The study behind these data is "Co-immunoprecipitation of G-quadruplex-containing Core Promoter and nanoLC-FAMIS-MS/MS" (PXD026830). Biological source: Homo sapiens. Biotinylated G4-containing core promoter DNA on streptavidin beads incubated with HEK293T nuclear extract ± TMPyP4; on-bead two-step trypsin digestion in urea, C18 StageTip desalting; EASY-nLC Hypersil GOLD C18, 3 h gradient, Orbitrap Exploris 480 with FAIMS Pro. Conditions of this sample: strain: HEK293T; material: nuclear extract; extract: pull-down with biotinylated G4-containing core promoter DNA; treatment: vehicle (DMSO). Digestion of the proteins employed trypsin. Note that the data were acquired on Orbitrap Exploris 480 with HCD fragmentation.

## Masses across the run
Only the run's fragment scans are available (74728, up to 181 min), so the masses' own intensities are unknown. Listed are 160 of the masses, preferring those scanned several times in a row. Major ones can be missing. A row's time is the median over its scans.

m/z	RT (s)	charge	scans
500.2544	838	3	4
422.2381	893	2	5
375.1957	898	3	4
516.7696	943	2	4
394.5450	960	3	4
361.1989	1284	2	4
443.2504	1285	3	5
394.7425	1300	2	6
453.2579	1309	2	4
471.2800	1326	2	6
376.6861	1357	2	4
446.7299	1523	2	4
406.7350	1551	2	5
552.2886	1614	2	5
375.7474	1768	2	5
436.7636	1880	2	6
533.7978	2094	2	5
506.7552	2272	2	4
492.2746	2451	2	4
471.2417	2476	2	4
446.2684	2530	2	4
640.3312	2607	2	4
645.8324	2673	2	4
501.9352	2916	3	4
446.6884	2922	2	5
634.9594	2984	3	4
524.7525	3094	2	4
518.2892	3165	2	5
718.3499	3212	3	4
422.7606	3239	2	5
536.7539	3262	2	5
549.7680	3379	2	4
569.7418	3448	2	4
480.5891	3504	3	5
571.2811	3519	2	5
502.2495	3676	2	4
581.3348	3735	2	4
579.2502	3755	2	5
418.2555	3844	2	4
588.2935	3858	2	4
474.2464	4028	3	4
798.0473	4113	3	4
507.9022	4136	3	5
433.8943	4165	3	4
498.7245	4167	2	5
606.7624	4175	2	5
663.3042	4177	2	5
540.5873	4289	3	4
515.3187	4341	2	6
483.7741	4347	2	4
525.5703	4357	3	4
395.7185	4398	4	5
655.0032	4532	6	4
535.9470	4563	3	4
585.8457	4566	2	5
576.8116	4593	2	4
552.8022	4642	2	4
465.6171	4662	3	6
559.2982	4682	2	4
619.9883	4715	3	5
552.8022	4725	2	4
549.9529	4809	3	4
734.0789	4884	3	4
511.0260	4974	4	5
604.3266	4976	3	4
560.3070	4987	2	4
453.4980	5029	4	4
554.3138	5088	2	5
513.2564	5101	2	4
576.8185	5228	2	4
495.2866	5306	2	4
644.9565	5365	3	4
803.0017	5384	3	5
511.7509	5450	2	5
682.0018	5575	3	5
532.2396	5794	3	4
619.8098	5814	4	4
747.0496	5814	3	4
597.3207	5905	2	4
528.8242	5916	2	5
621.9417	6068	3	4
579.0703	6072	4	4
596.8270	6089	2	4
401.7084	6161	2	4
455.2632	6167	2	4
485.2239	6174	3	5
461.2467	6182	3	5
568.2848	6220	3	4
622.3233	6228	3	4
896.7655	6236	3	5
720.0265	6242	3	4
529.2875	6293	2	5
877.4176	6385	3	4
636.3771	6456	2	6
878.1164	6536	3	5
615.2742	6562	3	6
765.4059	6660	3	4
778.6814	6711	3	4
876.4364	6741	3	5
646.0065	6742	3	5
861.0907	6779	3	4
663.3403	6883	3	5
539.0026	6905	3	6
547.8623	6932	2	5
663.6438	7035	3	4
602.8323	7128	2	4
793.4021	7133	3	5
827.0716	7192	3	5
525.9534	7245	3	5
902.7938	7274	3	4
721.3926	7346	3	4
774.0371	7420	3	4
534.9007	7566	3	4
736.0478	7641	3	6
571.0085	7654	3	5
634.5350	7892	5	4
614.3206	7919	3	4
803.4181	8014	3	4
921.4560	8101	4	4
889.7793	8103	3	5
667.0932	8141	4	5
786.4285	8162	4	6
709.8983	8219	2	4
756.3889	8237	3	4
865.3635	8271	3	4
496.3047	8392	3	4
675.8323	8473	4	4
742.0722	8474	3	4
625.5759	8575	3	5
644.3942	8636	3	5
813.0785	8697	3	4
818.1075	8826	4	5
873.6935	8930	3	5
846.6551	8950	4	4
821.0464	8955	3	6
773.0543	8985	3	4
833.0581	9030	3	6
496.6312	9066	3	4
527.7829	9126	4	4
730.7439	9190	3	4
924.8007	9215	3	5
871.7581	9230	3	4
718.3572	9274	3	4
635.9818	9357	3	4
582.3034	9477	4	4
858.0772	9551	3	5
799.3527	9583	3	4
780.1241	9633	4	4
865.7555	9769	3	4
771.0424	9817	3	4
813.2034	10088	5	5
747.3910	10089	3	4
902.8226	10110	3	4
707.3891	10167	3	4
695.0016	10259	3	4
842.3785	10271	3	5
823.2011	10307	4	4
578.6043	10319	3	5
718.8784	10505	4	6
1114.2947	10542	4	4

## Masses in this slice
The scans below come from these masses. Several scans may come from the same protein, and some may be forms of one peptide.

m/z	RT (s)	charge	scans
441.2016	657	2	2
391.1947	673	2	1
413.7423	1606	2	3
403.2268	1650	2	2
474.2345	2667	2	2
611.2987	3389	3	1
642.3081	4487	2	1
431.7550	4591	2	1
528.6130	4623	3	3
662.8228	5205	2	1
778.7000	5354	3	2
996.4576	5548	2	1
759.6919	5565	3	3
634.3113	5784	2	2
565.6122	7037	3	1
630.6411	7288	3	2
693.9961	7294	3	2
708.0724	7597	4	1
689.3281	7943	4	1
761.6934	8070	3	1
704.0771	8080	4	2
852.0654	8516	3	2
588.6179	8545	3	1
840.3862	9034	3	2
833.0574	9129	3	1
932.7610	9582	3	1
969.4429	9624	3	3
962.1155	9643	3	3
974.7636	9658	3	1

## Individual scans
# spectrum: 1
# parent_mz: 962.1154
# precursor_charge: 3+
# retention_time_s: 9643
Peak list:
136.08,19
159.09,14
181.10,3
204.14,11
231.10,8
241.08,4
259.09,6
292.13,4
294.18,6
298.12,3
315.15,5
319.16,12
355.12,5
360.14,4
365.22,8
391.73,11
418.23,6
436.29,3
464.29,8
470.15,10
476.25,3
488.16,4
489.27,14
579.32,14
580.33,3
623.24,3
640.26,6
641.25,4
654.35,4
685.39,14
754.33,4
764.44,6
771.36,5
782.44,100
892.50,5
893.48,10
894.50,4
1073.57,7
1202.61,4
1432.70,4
Candidate: EENDLGLFGYWQTEEYQPPVAVDGK (firm)
What each peak is:
y8 782.44
immonium Y 136.08
immonium W 159.09
internal PPVAVD 579.32
y7 685.39
y5 489.27
y3 319.16
y8²⁺ 391.73
y2 204.14
b4-H2O 470.15
y9-NH3 893.48
internal PPVAV 464.29
internal PPVA 365.22
a2 231.10
y10 1073.57
b6-H2O 640.26
b2 259.09
y4 418.23
y8-H2O 764.44
internal PPV 294.18
internal WQ 315.15
b3-H2O 355.12
b7 771.36
y9-H2O 892.50
internal YQ 292.13
y13 1432.70
y11 1202.61
internal TEE 360.14
b2-H2O 241.08
b7-NH3 754.33
b6-NH3 641.25

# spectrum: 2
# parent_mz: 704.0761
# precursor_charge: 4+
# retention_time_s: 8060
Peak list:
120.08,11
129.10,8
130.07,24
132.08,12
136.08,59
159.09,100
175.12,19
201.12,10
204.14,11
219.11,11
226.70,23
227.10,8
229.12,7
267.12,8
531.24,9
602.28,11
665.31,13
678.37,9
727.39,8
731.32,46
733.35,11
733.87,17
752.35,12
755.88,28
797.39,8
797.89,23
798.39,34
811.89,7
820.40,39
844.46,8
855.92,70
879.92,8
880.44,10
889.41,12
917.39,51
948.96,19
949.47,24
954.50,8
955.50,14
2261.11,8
Candidate: C[Carbamidomethyl]RVDAEWWAETLRPYQSPFMDR (firm)
What each peak is:
immonium W 159.09
y14²⁺ 855.92
immonium Y 136.08
b7 917.39
b6 731.32
y13²⁺ 820.40
b19³⁺ 798.39
y12²⁺ 755.88
y1 175.12
y15²⁺ 948.96
y5 665.31
a7 889.41
y6 752.35
b5 602.28
immonium F 120.08
b4 531.24
y13-NH3²⁺ 811.89

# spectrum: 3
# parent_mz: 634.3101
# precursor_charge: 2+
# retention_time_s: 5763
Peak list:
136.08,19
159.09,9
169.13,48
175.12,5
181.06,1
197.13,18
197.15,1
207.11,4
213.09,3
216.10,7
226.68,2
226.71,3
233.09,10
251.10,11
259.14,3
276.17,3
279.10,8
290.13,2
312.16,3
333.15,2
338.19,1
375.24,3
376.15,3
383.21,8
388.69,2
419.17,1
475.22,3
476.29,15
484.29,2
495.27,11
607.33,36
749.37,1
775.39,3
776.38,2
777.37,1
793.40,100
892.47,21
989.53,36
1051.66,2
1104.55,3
Candidate: YDPVWMTVTR (firm)
What each peak is:
y6 793.40
internal PV-CO 169.13
y5 607.33
y8 989.53
y7 892.47
immonium Y 136.08
internal PV 197.13
y4 476.29
a2 251.10
y8²⁺ 495.27
immonium W 159.09
internal PVW 383.21
b2 279.10
y1 175.12
b3 376.15
y3 375.24
y2-NH3 259.14
internal DP 213.09
y9 1104.55
y2 276.17
y6-H2O 775.39
internal DPV 312.16
b4 475.22
y6-NH3 776.38
y6-NH3²⁺ 388.69

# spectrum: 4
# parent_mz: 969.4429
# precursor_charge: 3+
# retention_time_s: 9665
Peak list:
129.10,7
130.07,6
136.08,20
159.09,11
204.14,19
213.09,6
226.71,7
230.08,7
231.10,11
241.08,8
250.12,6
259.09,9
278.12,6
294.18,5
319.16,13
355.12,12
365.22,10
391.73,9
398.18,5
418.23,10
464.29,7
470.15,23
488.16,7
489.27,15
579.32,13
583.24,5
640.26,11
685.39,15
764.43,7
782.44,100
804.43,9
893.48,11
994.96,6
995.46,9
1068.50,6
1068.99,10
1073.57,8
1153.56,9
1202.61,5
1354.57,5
Compared with scan 1, this peptide measures about 21.98 Da heavier. Recurring here: scan 1's y3, y4, y5, y7, y8, y8²⁺, y10 and y11.
Candidate: EENDLGLFGYWQTEEYQPPVAVDGK, carrying a sodium ion in place of a proton (+21.982 Da) at an undetermined site (good)
What each peak is:
y8 782.44
b4-H2O 470.15
immonium Y 136.08
y2 204.14
y7 685.39
y5 489.27
y3 319.16
internal PPVAVD 579.32
b3-H2O 355.12
a2 231.10
immonium W 159.09
b6-H2O 640.26
y9-NH3 893.48
internal PPVA 365.22
y18²⁺ isotope 1068.99
y4 418.23
y20²⁺ 1153.56
b2 259.09
y8²⁺ 391.73
y17²⁺ isotope 995.46
b2-H2O 241.08
y10 1073.57
y1-H2O 129.10
internal PPVAV 464.29
y8-H2O 764.43
b4 488.16
internal ND 230.08
y18²⁺ 1068.50
y17²⁺ 994.96
internal PPV 294.18
b5-H2O 583.24
y11 1202.61

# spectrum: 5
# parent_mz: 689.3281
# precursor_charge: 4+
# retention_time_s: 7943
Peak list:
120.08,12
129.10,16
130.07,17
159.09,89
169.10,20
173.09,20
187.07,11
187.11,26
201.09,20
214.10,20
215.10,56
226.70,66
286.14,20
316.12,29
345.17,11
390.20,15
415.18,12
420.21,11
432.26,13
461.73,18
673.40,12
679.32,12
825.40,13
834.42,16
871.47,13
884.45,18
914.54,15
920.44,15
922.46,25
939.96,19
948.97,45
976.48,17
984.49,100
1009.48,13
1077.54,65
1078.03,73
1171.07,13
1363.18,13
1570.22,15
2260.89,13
Candidate: VDAEWWAETLRPYQSPFMDREK (firm)
What each peak is:
y16²⁺ 984.49
immonium W 159.09
y17²⁺ 1077.54
b2 215.10
y15²⁺ 948.97
internal DAE 316.12
a2 187.11
y7 922.46
internal AE 201.09
internal AE-CO 173.09
b3 286.14
y15-H2O²⁺ 939.96
y14²⁺ 884.45
y7²⁺ 461.73
y2-NH3²⁺ 130.07
y1-H2O 129.10
y3 432.26
y8 1009.48
y6 825.40
immonium F 120.08
b4 415.18
b11²⁺ 679.32
internal DA 187.07

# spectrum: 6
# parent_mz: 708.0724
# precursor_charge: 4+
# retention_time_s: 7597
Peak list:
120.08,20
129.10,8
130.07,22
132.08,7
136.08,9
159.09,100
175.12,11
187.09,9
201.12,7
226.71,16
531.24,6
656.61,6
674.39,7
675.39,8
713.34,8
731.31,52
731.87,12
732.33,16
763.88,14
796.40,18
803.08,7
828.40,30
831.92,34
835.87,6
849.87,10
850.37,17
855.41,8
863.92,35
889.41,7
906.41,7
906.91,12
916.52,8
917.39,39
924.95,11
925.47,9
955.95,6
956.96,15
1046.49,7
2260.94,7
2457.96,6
Against scan 2, the neutral mass is about 15.99 Da heavier. The peaks in common include that scan's b4, b6, b7 and y1. Moved by the same mass, divided by the ion's charge: that scan's y12²⁺ to 763.88, y13²⁺ to 828.40, y14²⁺ to 863.92, y15²⁺ to 956.96.
Candidate: C[Carbamidomethyl]RVDAEWWAETLRPYQSPFM[Oxidation]DR (good)
What each peak is:
immonium W 159.09
b6 731.31
b7 917.39
y14²⁺ 863.92
y14-CH4SO²⁺ 831.92
y13²⁺ 828.40
immonium F 120.08
y15²⁺ 956.96
y12²⁺ 763.88
y12-CH4SO²⁺ 731.87
y1 175.12
immonium Y 136.08
y11²⁺ 713.34
y14-NH3²⁺ 855.41
b4 531.24

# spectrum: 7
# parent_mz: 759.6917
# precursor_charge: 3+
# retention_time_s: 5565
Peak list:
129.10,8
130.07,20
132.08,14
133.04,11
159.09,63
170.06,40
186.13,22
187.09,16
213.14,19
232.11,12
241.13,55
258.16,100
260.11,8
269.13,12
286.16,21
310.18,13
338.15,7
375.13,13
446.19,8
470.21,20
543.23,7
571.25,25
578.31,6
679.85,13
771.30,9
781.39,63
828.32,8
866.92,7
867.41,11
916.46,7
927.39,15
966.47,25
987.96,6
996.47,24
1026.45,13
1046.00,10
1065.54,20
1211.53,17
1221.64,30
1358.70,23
Candidate: WVC[Carbamidomethyl]VDC[Carbamidomethyl]VHGVVGQPLTC[Carbamidomethyl]YK (firm)
What each peak is:
a2 258.16
y6 781.39
immonium W 159.09
y11 1221.64
y4 571.25
y8 966.47
y17²⁺ 996.47
y12 1358.70
b2 286.16
y9 1065.54
y3 470.21
y2 310.18
internal C[Carbamidomethyl]VD 375.13
y12²⁺ 679.85
internal VC[Carbamidomethyl]-CO 232.11
immonium C(cam) 133.04
y18²⁺ 1046.00
b3 446.19
y1-H2O 129.10
internal VC[Carbamidomethyl] 260.11
y15²⁺ 866.92
y16²⁺ 916.46
y17-NH3²⁺ 987.96

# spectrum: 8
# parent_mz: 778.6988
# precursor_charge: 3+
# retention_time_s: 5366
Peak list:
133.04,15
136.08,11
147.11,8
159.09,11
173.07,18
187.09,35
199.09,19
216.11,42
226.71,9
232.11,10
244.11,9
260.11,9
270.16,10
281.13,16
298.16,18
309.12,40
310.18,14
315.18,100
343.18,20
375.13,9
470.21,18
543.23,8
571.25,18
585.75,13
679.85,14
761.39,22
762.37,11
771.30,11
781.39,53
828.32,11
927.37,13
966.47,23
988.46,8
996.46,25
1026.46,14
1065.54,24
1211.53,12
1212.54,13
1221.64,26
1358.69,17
Against scan 7, the neutral mass is about 57.02 Da heavier. Shared peaks include that scan's y4, y6, y8, y9, y11, y12, y12²⁺ and y17²⁺. Moved by the same mass: scan 7's b2 to 343.18.
Candidate: [Carbamidomethyl]-WVC[Carbamidomethyl]VDC[Carbamidomethyl]VHGVVGQPLTC[Carbamidomethyl]YK (good)
What each peak is:
a2 315.18
y6 781.39
a1 216.11
y11 1221.64
y17²⁺ 996.46
y9 1065.54
y8 966.47
b2 343.18
y3 470.21
y4 571.25
y12 1358.69
immonium C(cam) 133.04
y2 310.18
y12²⁺ 679.85
b9²⁺ 585.75
immonium W 159.09
immonium Y 136.08
internal VC[Carbamidomethyl]-CO 232.11
b1 244.11
internal C[Carbamidomethyl]VD 375.13
internal VC[Carbamidomethyl] 260.11
y1 147.11

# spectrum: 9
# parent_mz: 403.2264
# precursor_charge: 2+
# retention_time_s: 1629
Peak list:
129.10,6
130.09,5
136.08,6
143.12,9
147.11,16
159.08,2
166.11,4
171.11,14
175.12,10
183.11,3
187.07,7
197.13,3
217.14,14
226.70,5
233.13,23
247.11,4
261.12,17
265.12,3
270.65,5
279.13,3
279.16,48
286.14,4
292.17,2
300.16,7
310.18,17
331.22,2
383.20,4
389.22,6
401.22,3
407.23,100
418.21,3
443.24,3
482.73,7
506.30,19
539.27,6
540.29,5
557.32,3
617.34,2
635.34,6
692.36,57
Candidate: LGEVPYK (firm)
What each peak is:
y3 407.23
y6 692.36
internal PY-CO 233.13
y4 506.30
internal PY 261.12
y2 310.18
y1 147.11
b2 171.11
a2 143.12
internal GE 187.07
b3 300.16
y1-H2O 129.10
y3-H2O 389.22
immonium Y 136.08
y5 635.34
y1-NH3 130.09
internal GEV 286.14
internal VP 197.13
y2-H2O 292.17
internal GE-CO 159.08

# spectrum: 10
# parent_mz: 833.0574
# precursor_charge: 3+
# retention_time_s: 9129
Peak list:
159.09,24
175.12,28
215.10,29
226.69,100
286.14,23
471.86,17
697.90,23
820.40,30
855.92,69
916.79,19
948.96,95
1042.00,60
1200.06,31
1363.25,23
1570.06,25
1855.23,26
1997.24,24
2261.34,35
Against scan 5, the neutral mass is about 257.13 Da lighter. Shared peaks include scan 5's b2 and b3. Moved by the same mass, divided by the ion's charge: that scan's y15²⁺ to 820.40 (y13²⁺ here), y16²⁺ to 855.92 (y14²⁺ here), y17²⁺ to 948.96 (y15²⁺ here).
Candidate: VDAEWWAETLRPYQSPFMDR (good)
What each peak is:
y15²⁺ 948.96
y14²⁺ 855.92
y16²⁺ 1042.00
y13²⁺ 820.40
b2 215.10
y1 175.12
immonium W 159.09
b3 286.14

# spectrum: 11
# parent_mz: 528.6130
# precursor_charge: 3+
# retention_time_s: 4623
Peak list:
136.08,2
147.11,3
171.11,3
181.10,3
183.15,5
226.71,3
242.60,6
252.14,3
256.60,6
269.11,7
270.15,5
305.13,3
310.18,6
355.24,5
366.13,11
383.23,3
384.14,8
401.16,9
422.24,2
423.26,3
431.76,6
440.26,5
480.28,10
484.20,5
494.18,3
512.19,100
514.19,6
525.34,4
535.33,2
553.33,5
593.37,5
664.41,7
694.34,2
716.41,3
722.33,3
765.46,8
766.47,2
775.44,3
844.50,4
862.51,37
Candidate: HMDQPLPTAIGLYK (firm)
What each peak is:
b4 512.19
y8 862.51
b3-H2O 366.13
y4 480.28
y7 765.46
b3 384.14
b2 269.11
y6 664.41
y2 310.18
b4²⁺ 256.60
y8²⁺ 431.76
a4 484.20
internal PTAIGL 553.33
internal AIGL 355.24
y5 593.37
internal PTA 270.15
y8-H2O 844.50
b4-H2O 494.18
internal PTA-H2O 252.14
b6 722.33
y7²⁺ 383.23
y1 147.11
internal IG 171.11
y3 423.26
b5²⁺ 305.13
a6 694.34
immonium Y 136.08

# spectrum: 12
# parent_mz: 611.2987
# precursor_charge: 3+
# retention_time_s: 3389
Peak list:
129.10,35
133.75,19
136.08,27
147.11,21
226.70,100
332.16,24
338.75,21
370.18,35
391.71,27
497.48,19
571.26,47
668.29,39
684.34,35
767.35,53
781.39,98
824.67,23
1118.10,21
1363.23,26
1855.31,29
Against scan 8, this peptide measures about 502.20 Da lighter. The peaks in common include that scan's y1, y4 and y6.
Candidate: VDC[Carbamidomethyl]VHGVVGQPLTC[Carbamidomethyl]YK (good)
What each peak is:
y6 781.39
b7 767.35
y4 571.26
b6 668.29
y5 684.34
y1-H2O 129.10
immonium Y 136.08
y1 147.11

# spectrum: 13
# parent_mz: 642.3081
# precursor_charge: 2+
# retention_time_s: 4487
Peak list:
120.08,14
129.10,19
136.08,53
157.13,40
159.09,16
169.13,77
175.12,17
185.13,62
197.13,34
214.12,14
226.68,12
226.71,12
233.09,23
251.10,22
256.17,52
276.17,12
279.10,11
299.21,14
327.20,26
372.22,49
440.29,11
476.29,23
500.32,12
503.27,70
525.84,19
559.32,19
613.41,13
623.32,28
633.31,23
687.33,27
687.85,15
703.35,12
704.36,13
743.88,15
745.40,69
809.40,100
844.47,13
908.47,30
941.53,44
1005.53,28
Against scan 3, this peptide measures about 16.00 Da heavier. The peaks in common include scan 3's b2, y1, y2 and y4. Moved by the same mass, divided by the ion's charge: that scan's y5 to 623.32, y6 to 809.40, y7 to 908.47, y8 to 1005.53, y8²⁺ to 503.27.
Candidate: YDPVWM[Oxidation]TVTR (firm)
What each peak is:
y6 809.40
y8²⁺ 503.27
y6-CH4SO 745.40
immonium Y 136.08
y8-CH4SO 941.53
y7 908.47
y5 623.32
y8 1005.53
y4 476.29
precursor-H2O²⁺ 633.31
a2 251.10
y5-CH4SO 559.32
y1 175.12
immonium W 159.09
y7-CH4SO 844.47
y2 276.17
b2 279.10

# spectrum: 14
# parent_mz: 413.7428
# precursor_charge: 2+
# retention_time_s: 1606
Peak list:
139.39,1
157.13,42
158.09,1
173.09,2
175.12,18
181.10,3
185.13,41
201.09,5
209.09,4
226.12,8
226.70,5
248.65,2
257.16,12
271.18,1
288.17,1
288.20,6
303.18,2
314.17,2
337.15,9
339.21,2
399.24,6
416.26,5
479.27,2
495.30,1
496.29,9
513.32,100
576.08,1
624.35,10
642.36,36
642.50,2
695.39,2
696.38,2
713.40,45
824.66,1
Candidate: LAEPQLR (firm)
What each peak is:
y4 513.32
y6 713.40
a2 157.13
b2 185.13
y5 642.36
y1 175.12
y4²⁺ 257.16
y5-H2O 624.35
y4-NH3 496.29
internal PQ 226.12
y3-NH3 399.24
y2 288.20
internal AE 201.09
y3 416.26
internal PQL 339.21
b3 314.17
internal AE-CO 173.09
y6-H2O 695.39
y4-NH3²⁺ 248.65
y2-NH3 271.18
y1-NH3 158.09

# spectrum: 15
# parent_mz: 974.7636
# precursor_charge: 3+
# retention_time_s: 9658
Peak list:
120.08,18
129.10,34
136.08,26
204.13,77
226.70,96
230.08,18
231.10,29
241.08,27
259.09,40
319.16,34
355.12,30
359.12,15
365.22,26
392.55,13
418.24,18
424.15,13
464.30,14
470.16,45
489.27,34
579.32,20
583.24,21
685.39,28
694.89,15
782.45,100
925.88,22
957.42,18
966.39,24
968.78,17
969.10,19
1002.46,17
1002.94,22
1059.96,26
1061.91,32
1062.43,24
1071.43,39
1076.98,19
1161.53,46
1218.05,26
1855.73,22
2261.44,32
Candidate: EENDLGLFGYWQTEEYQPPVAVDGK + a calcium ion in place of two protons (+37.947 Da) (site open) (tentative)
What each peak is:
y8 782.45
y2 204.13
y20²⁺ 1161.53
b4-H2O 470.16
b2 259.09
y3 319.16
y1-H2O 129.10
y5 489.27
b3-H2O 355.12
a2 231.10
y7 685.39
b2-H2O 241.08
immonium Y 136.08
internal PPVA 365.22
y21²⁺ 1218.05
y17²⁺ 1002.94
b5-H2O 583.24
internal PPVAVD 579.32
precursor-NH3³⁺ 969.10
y4 418.24
internal ND 230.08
immonium F 120.08
b9-H2O 957.42
precursor-H2O³⁺ 968.78
internal END 359.12

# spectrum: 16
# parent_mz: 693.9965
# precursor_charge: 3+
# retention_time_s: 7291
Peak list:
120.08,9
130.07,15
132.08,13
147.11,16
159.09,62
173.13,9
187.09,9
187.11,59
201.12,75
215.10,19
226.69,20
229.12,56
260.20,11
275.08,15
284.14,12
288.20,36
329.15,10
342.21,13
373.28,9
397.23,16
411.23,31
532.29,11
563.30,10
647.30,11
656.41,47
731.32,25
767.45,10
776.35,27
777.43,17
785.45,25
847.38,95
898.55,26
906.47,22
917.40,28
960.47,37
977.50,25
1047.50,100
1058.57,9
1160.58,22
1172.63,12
Candidate: C[Carbamidomethyl]RVDAEWWAETLRPYQ (good)
What each peak is:
immonium W 159.09
y15²⁺ 960.47
b7 917.40
b6 731.32
y8 977.50
y7 906.47
y6 777.43
y4 563.30

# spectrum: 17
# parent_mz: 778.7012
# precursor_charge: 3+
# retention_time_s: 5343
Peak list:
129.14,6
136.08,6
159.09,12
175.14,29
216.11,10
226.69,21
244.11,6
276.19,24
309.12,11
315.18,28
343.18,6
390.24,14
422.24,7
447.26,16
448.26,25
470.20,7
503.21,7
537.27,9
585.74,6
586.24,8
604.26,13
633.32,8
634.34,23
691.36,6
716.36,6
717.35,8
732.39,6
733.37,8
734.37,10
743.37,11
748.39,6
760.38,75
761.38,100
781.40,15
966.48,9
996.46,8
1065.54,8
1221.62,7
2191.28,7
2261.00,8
The same precursor as scan 8 and at about the same time. The peaks in common include that scan's b2, b9²⁺, y3, y6, y8, y9, y11 and y17²⁺.
Candidate: [Carbamidomethyl]-WVC[Carbamidomethyl]VDC[Carbamidomethyl]VHGVVGQPLTC[Carbamidomethyl]YK (good)
What each peak is:
a2 315.18
y6 781.40
immonium W 159.09
a1 216.11
y8 966.48
y9 1065.54
b9²⁺ isotope 586.24
y17²⁺ 996.46
b3 503.21
y11 1221.62
y3 470.20
b9²⁺ 585.74
immonium Y 136.08
b1 244.11
b2 343.18

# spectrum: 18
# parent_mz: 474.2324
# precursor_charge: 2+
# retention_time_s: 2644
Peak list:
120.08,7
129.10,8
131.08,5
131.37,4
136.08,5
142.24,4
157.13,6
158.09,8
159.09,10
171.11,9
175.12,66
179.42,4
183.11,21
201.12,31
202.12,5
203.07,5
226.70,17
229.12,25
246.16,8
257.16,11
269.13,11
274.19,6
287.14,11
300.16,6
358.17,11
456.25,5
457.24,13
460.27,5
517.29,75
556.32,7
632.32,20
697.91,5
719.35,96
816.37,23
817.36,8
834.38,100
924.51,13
Candidate: IDSDGWVR (firm)
What each peak is:
y7 834.38
y6 719.35
y4 517.29
y1 175.12
a2 201.12
b2 229.12
y5 632.32
y2-NH3 257.16
immonium W 159.09
y1-NH3 158.09
y2 274.19
internal DS 203.07
y3 460.27

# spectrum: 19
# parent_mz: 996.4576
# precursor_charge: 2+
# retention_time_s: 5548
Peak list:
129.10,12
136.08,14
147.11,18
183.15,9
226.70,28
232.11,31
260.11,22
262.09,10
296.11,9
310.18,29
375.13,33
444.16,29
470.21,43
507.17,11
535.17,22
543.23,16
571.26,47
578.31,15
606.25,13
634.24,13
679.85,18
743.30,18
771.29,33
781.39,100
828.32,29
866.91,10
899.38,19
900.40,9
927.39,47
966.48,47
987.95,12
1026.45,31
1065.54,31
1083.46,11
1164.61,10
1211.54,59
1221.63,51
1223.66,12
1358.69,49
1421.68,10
Compared with scan 12, the neutral mass is about 160.03 Da heavier. Recurring here: that scan's y1, y4 and y6. Moved by the same mass: that scan's b6 to 828.32 (b7 here), b7 to 927.39 (b8 here).
Candidate: C[Carbamidomethyl]VDC[Carbamidomethyl]VHGVVGQPLTC[Carbamidomethyl]YK (firm)
What each peak is:
y6 781.39
b11 1211.54
y11 1221.63
y12 1358.69
b8 927.39
y4 571.26
y8 966.48
y3 470.21
b3 375.13
b6 771.29
a2 232.11
y9 1065.54
b9 1026.45
y2 310.18
b7 828.32
b4 535.17
b2 260.11
y12²⁺ 679.85
y1 147.11
a6 743.30
immonium Y 136.08
b5 634.24
precursor-NH3²⁺ 987.95
y1-H2O 129.10
a4 507.17
b10 1083.46
internal TC[Carbamidomethyl] 262.09
b13 1421.68
y15²⁺ 866.91
y10 1164.61

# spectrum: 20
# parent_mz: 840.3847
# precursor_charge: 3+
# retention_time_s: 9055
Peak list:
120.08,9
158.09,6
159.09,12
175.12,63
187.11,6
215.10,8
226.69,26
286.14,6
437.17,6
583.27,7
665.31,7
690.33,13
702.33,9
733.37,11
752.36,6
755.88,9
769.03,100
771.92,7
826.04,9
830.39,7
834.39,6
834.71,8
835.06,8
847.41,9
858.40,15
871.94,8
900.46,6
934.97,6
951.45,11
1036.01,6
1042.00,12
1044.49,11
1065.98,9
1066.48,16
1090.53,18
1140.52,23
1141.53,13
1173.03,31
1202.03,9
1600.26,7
Candidate: VDAEWWAETLRPYQSPFMDR with a sodium ion in place of a proton (+21.982 Da); the site is not settled (tentative)
What each peak is:
y18³⁺ 769.03
y1 175.12
b19²⁺ 1173.03
y9 1140.52
b11²⁺ 690.33
immonium W 159.09
y16²⁺ 1042.00
y19-NH3²⁺ 1202.03
y14-NH3²⁺ 847.41
y12²⁺ 755.88
immonium F 120.08
b2 215.10
precursor-NH3³⁺ 834.71
y5 665.31
a2 187.11
precursor-H2O³⁺ 834.39
b3 286.14
y6 752.36
b4 437.17
y1-NH3 158.09

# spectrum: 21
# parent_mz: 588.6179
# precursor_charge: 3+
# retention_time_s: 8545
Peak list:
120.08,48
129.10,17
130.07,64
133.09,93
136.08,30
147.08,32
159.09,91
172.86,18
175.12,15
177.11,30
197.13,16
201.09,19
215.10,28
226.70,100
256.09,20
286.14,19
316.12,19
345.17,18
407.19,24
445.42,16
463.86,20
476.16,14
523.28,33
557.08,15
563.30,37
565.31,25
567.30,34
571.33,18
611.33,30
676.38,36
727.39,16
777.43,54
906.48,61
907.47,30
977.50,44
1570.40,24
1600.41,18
Relative to scan 16, the neutral mass is about 316.14 Da lighter. Recurring here: that scan's y4, y6, y7 and y8.
Candidate: VDAEWWAETLRPYQ (firm)
What each peak is:
immonium W 159.09
y7 906.48
y6 777.43
y8 977.50
y4 563.30
y5 676.38
y1 147.08
immonium Y 136.08
b2 215.10
y3 407.19
b3 286.14
internal DAE 316.12

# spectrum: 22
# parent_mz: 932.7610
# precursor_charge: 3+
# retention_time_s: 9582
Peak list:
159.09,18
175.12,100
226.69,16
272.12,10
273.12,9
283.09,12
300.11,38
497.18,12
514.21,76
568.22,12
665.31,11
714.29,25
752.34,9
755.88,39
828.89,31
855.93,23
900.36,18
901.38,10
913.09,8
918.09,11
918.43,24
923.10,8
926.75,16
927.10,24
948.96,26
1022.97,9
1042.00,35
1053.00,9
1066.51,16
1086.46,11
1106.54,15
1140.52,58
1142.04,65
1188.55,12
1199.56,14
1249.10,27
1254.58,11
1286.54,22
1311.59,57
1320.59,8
Compared with scan 2, this peptide measures about 17.01 Da lighter. Shared peaks include that scan's y1, y5, y6, y12²⁺, y14²⁺ and y15²⁺. Moved by the same mass: that scan's b6 to 714.29.
Candidate: C[Pyro-carbamidomethyl]RVDAEWWAETLRPYQSPFMDR (fair)
What each peak is:
y1 175.12
b4 514.21
y18²⁺ 1142.04
y9 1140.52
b21²⁺ 1311.59
y12²⁺ 755.88
b2 300.11
y16²⁺ 1042.00
b13²⁺ 828.89
y20²⁺ 1249.10
y15²⁺ 948.96
b6 714.29
precursor-NH3³⁺ 927.10
y14²⁺ 855.93
b10 1286.54
immonium W 159.09
b17²⁺ 1066.51
precursor-H2O³⁺ 926.75
y19²⁺ 1199.56
b4-NH3 497.18
b5-NH3 568.22
b19²⁺ 1188.55
b2-NH3 283.09
y5 665.31
b8 1086.46
a2 272.12
b16²⁺ 1022.97
y2-NH3 273.12
y6 752.34

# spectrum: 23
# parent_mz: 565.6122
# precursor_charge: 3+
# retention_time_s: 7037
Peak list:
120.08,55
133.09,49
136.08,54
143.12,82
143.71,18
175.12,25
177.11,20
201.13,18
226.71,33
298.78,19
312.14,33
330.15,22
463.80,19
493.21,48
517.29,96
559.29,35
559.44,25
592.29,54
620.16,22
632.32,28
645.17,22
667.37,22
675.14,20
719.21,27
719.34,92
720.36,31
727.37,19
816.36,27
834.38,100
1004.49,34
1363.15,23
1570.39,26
Compared with scan 18, the neutral mass is about 747.36 Da heavier. Recurring here: scan 18's y1, y4, y5, y6 and y7.
Candidate: PMTYVVGIDSDGWVR (firm)
What each peak is:
y7 834.38
y4 517.29
y6 719.34
immonium Y 136.08
b5 592.29
b4 493.21
y9 1004.49
b3-H2O 312.14
y5 632.32
y7-H2O 816.36
y1 175.12
b3 330.15

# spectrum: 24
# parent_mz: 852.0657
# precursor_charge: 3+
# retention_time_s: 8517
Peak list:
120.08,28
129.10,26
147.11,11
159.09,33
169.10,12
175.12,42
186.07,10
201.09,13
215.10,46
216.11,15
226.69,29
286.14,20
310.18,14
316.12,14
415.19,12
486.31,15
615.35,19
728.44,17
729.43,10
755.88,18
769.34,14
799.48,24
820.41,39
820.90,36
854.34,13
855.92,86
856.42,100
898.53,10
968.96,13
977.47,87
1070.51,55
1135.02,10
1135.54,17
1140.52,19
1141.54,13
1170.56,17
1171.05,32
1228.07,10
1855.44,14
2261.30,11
Candidate: unassigned

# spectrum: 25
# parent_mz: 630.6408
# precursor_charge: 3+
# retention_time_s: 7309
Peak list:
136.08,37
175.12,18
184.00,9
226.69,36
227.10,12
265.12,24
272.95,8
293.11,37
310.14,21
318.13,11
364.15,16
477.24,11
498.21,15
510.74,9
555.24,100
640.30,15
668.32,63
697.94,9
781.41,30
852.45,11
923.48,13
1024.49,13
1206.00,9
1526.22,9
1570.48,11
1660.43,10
Candidate: YEAIYPETAAILGYC[Carbamidomethyl]R (firm)
What each peak is:
y4 555.24
y5 668.32
b2 293.11
immonium Y 136.08
y6 781.41
a2 265.12
y1 175.12
b3 364.15
y3 498.21
b5 640.30
y8 923.48
internal PE 227.10
y2-NH3 318.13
b4 477.24
y7 852.45

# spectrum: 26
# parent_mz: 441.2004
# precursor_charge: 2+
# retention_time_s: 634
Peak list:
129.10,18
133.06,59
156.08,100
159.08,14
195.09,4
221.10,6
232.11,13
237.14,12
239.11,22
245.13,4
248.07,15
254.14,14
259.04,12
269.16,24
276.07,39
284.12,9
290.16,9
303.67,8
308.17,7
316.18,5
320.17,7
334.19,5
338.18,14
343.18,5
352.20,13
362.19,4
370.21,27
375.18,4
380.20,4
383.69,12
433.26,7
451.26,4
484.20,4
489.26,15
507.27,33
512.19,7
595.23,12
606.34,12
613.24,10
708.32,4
Candidate: DC[Carbamidomethyl]VHTLH (firm)
What each peak is:
y1 156.08
b2 276.07
y4 507.27
y3 370.21
y2 269.16
internal HT 239.11
y4-H2O 489.26
a2 248.07
y4²⁺ 254.14
internal VHT 338.18
y3-H2O 352.20
y5 606.34
b5-H2O 595.23
y6²⁺ 383.69
internal VH 237.14
b5 613.24
y5²⁺ 303.67
internal VHT-H2O 320.17
b4 512.19
internal HT-H2O 221.10
b6-H2O 708.32
internal VHTL 451.26
a4 484.20
y4-H2O²⁺ 245.13

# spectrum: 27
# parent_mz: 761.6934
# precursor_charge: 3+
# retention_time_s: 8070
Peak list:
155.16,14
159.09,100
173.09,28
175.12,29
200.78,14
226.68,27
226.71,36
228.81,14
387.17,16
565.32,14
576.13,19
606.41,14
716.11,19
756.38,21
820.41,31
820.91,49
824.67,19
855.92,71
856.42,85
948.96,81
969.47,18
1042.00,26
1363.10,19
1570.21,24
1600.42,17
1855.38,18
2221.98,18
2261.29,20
Compared with scan 10, the neutral mass is about 214.09 Da lighter. The peaks in common include scan 10's y1, y14²⁺, y15²⁺ and y16²⁺.
Candidate: AEWWAETLRPYQSPFMDR (good)
What each peak is:
immonium W 159.09
y14²⁺ isotope 856.42
y15²⁺ 948.96
y14²⁺ 855.92
y1 175.12
a2 173.09
y16²⁺ 1042.00
b3 387.17

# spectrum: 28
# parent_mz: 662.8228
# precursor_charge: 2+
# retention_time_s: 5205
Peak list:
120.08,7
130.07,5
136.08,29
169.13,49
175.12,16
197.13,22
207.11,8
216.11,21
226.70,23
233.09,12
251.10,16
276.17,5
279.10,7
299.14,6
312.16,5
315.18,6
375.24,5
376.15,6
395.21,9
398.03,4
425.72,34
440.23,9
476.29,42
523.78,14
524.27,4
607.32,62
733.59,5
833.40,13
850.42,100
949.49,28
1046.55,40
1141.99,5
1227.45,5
Candidate: unidentified

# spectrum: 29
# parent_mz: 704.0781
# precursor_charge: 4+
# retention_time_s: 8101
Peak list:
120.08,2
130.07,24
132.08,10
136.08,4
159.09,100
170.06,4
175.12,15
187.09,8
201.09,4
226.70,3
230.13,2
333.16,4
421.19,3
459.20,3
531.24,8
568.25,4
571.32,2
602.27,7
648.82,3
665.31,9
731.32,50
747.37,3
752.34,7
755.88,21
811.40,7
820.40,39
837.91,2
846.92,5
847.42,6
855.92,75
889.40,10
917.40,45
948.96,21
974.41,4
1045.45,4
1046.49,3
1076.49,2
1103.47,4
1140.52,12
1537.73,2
Same precursor as scan 2. Shared peaks include that scan's b7, y1, y5, y6, y12²⁺, y13²⁺, y14²⁺ and y15²⁺.
Candidate: C[Carbamidomethyl]RVDAEWWAETLRPYQSPFMDR (firm)
What each peak is:
immonium W 159.09
y14²⁺ 855.92
b6 731.32
b7 917.40
y13²⁺ 820.40
y15²⁺ 948.96
y12²⁺ 755.88
y1 175.12
y9 1140.52
a7 889.40
y5 665.31
b4 531.24
y13-H2O²⁺ 811.40
y6 752.34
b5 602.27
y14-H2O²⁺ isotope 847.42
y14-H2O²⁺ 846.92
immonium Y 136.08
y5²⁺ 333.16
internal AE 201.09
y4 568.25
b8 1103.47
b7²⁺ 459.20
y10²⁺ 648.82
y12-NH3²⁺ 747.37
y3 421.19
immonium F 120.08

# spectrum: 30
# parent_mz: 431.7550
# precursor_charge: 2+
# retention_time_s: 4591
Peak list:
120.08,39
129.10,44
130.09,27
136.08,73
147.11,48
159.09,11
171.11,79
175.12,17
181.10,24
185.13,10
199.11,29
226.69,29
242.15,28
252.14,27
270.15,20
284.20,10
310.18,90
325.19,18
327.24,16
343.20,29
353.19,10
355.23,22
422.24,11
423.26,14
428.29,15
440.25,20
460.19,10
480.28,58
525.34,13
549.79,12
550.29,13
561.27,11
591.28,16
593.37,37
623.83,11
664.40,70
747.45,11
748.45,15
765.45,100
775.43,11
Against scan 11, this peptide measures about 721.32 Da lighter. Recurring here: scan 11's y1, y2, y3, y4, y5, y6 and y7.
Candidate: PTAIGLYK (firm)
What each peak is:
y7 765.45
y2 310.18
a2 171.11
immonium Y 136.08
y6 664.40
y4 480.28
y1 147.11
y1-H2O 129.10
y5 593.37
internal TAIG 343.20
b2 199.11
a3 242.15
b3-H2O 252.14
y1-NH3 130.09
b2-H2O 181.10
internal AIGL 355.23
b5 440.25
b3 270.15
y3 423.26
b5-H2O 422.24
internal IGL 284.20
internal AI 185.13

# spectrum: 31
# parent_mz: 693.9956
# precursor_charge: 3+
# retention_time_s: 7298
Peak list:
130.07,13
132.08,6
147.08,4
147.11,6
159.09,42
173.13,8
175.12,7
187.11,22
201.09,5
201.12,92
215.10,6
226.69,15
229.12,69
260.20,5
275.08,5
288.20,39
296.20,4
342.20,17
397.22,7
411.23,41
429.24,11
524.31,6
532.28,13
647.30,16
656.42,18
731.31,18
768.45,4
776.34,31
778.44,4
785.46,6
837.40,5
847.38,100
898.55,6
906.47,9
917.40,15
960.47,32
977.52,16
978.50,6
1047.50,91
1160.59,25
Same precursor as scan 16 and at about the same time. Recurring here: that scan's b6, b7, y7, y8 and y15²⁺.
Candidate: C[Carbamidomethyl]RVDAEWWAETLRPYQ (good)
What each peak is:
immonium W 159.09
y15²⁺ 960.47
b6 731.31
y8 977.52
b7 917.40
y7 906.47
b13²⁺ 837.40
y1 147.08

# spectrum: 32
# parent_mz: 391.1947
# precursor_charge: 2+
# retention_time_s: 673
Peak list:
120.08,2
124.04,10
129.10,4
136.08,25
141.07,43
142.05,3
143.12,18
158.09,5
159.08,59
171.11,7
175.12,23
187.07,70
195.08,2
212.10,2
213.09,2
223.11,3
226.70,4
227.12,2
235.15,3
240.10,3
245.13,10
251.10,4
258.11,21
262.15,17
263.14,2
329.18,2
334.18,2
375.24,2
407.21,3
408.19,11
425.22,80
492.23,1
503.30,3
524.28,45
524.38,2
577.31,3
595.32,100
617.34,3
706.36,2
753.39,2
Candidate: GEAVYSR (firm)
What each peak is:
y5 595.32
y3 425.22
b2 187.07
a2 159.08
y4 524.28
immonium Y 136.08
y1 175.12
b3 258.11
internal AV-CO 143.12
y2 262.15
y3-NH3 408.19
y2-NH3 245.13
internal AV 171.11
y1-NH3 158.09
internal YS 251.10
y3-H2O 407.21
y5-H2O 577.31
b3-H2O 240.10
internal YS-CO 223.11
internal AVY 334.18
y6-H2O 706.36

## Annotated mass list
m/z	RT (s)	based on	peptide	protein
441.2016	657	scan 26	DC[Carbamidomethyl]VHTLH	XPC
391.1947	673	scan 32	GEAVYSR	XPC
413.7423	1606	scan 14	LAEPQLR	XPC
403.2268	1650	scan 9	LGEVPYK	XPC
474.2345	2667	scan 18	IDSDGWVR	XPC
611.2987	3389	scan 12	VDC[Carbamidomethyl]VHGVVGQPLTC[Carbamidomethyl]YK	XPC
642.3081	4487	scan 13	YDPVWM[Oxidation]TVTR	XPC
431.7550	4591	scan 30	PTAIGLYK	XPC
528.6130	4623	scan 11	HMDQPLPTAIGLYK	XPC
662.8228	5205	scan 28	unassigned	-
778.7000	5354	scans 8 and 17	[Carbamidomethyl]-WVC[Carbamidomethyl]VDC[Carbamidomethyl]VHGVVGQPLTC[Carbamidomethyl]YK	XPC
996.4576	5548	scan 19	C[Carbamidomethyl]VDC[Carbamidomethyl]VHGVVGQPLTC[Carbamidomethyl]YK	XPC
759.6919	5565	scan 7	WVC[Carbamidomethyl]VDC[Carbamidomethyl]VHGVVGQPLTC[Carbamidomethyl]YK	XPC
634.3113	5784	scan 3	YDPVWMTVTR	XPC
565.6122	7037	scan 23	PMTYVVGIDSDGWVR	XPC
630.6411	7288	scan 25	YEAIYPETAAILGYC[Carbamidomethyl]R	XPC
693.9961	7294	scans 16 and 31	C[Carbamidomethyl]RVDAEWWAETLRPYQ	XPC
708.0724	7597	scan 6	C[Carbamidomethyl]RVDAEWWAETLRPYQSPFM[Oxidation]DR	XPC
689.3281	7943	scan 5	VDAEWWAETLRPYQSPFMDREK	XPC
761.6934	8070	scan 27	AEWWAETLRPYQSPFMDR	XPC
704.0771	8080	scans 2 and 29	C[Carbamidomethyl]RVDAEWWAETLRPYQSPFMDR	XPC
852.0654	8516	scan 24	unassigned	-
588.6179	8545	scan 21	VDAEWWAETLRPYQ	XPC
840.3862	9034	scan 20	VDAEWWAETLRPYQSPFMDR, carrying a sodium ion in place of a proton (+21.982 Da) at an undetermined site (only a guess)	XPC, if the peptide is right
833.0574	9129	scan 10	VDAEWWAETLRPYQSPFMDR	XPC
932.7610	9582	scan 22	C[Pyro-carbamidomethyl]RVDAEWWAETLRPYQSPFMDR (uncertain)	XPC, if the peptide is right
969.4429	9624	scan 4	EENDLGLFGYWQTEEYQPPVAVDGK with a sodium ion in place of a proton (+21.982 Da) (unlocalised)	XPC
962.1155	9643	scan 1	EENDLGLFGYWQTEEYQPPVAVDGK	XPC
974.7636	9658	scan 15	EENDLGLFGYWQTEEYQPPVAVDGK and a calcium ion in place of two protons (+37.947 Da), position not fixed by the fragments (only a guess)	XPC, if the peptide is right

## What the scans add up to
- Scans 1, 2, 3, 4, 5, 6, 7, 8, 9, 10, 11, 12, 13, 14, 16, 17, 18, 19, 21, 23, 25, 26, 27, 29, 30, 31 and 32: 20 peptides of DNA repair protein complementing XP-C cells (XPC, Q01831). These scans cover residues 542-560, 565-579, 585-594, 596-619, 629-642, 656-685, 699-705 and 719-750 of its 940 residues. Scans 15, 20 and 22 may belong here too.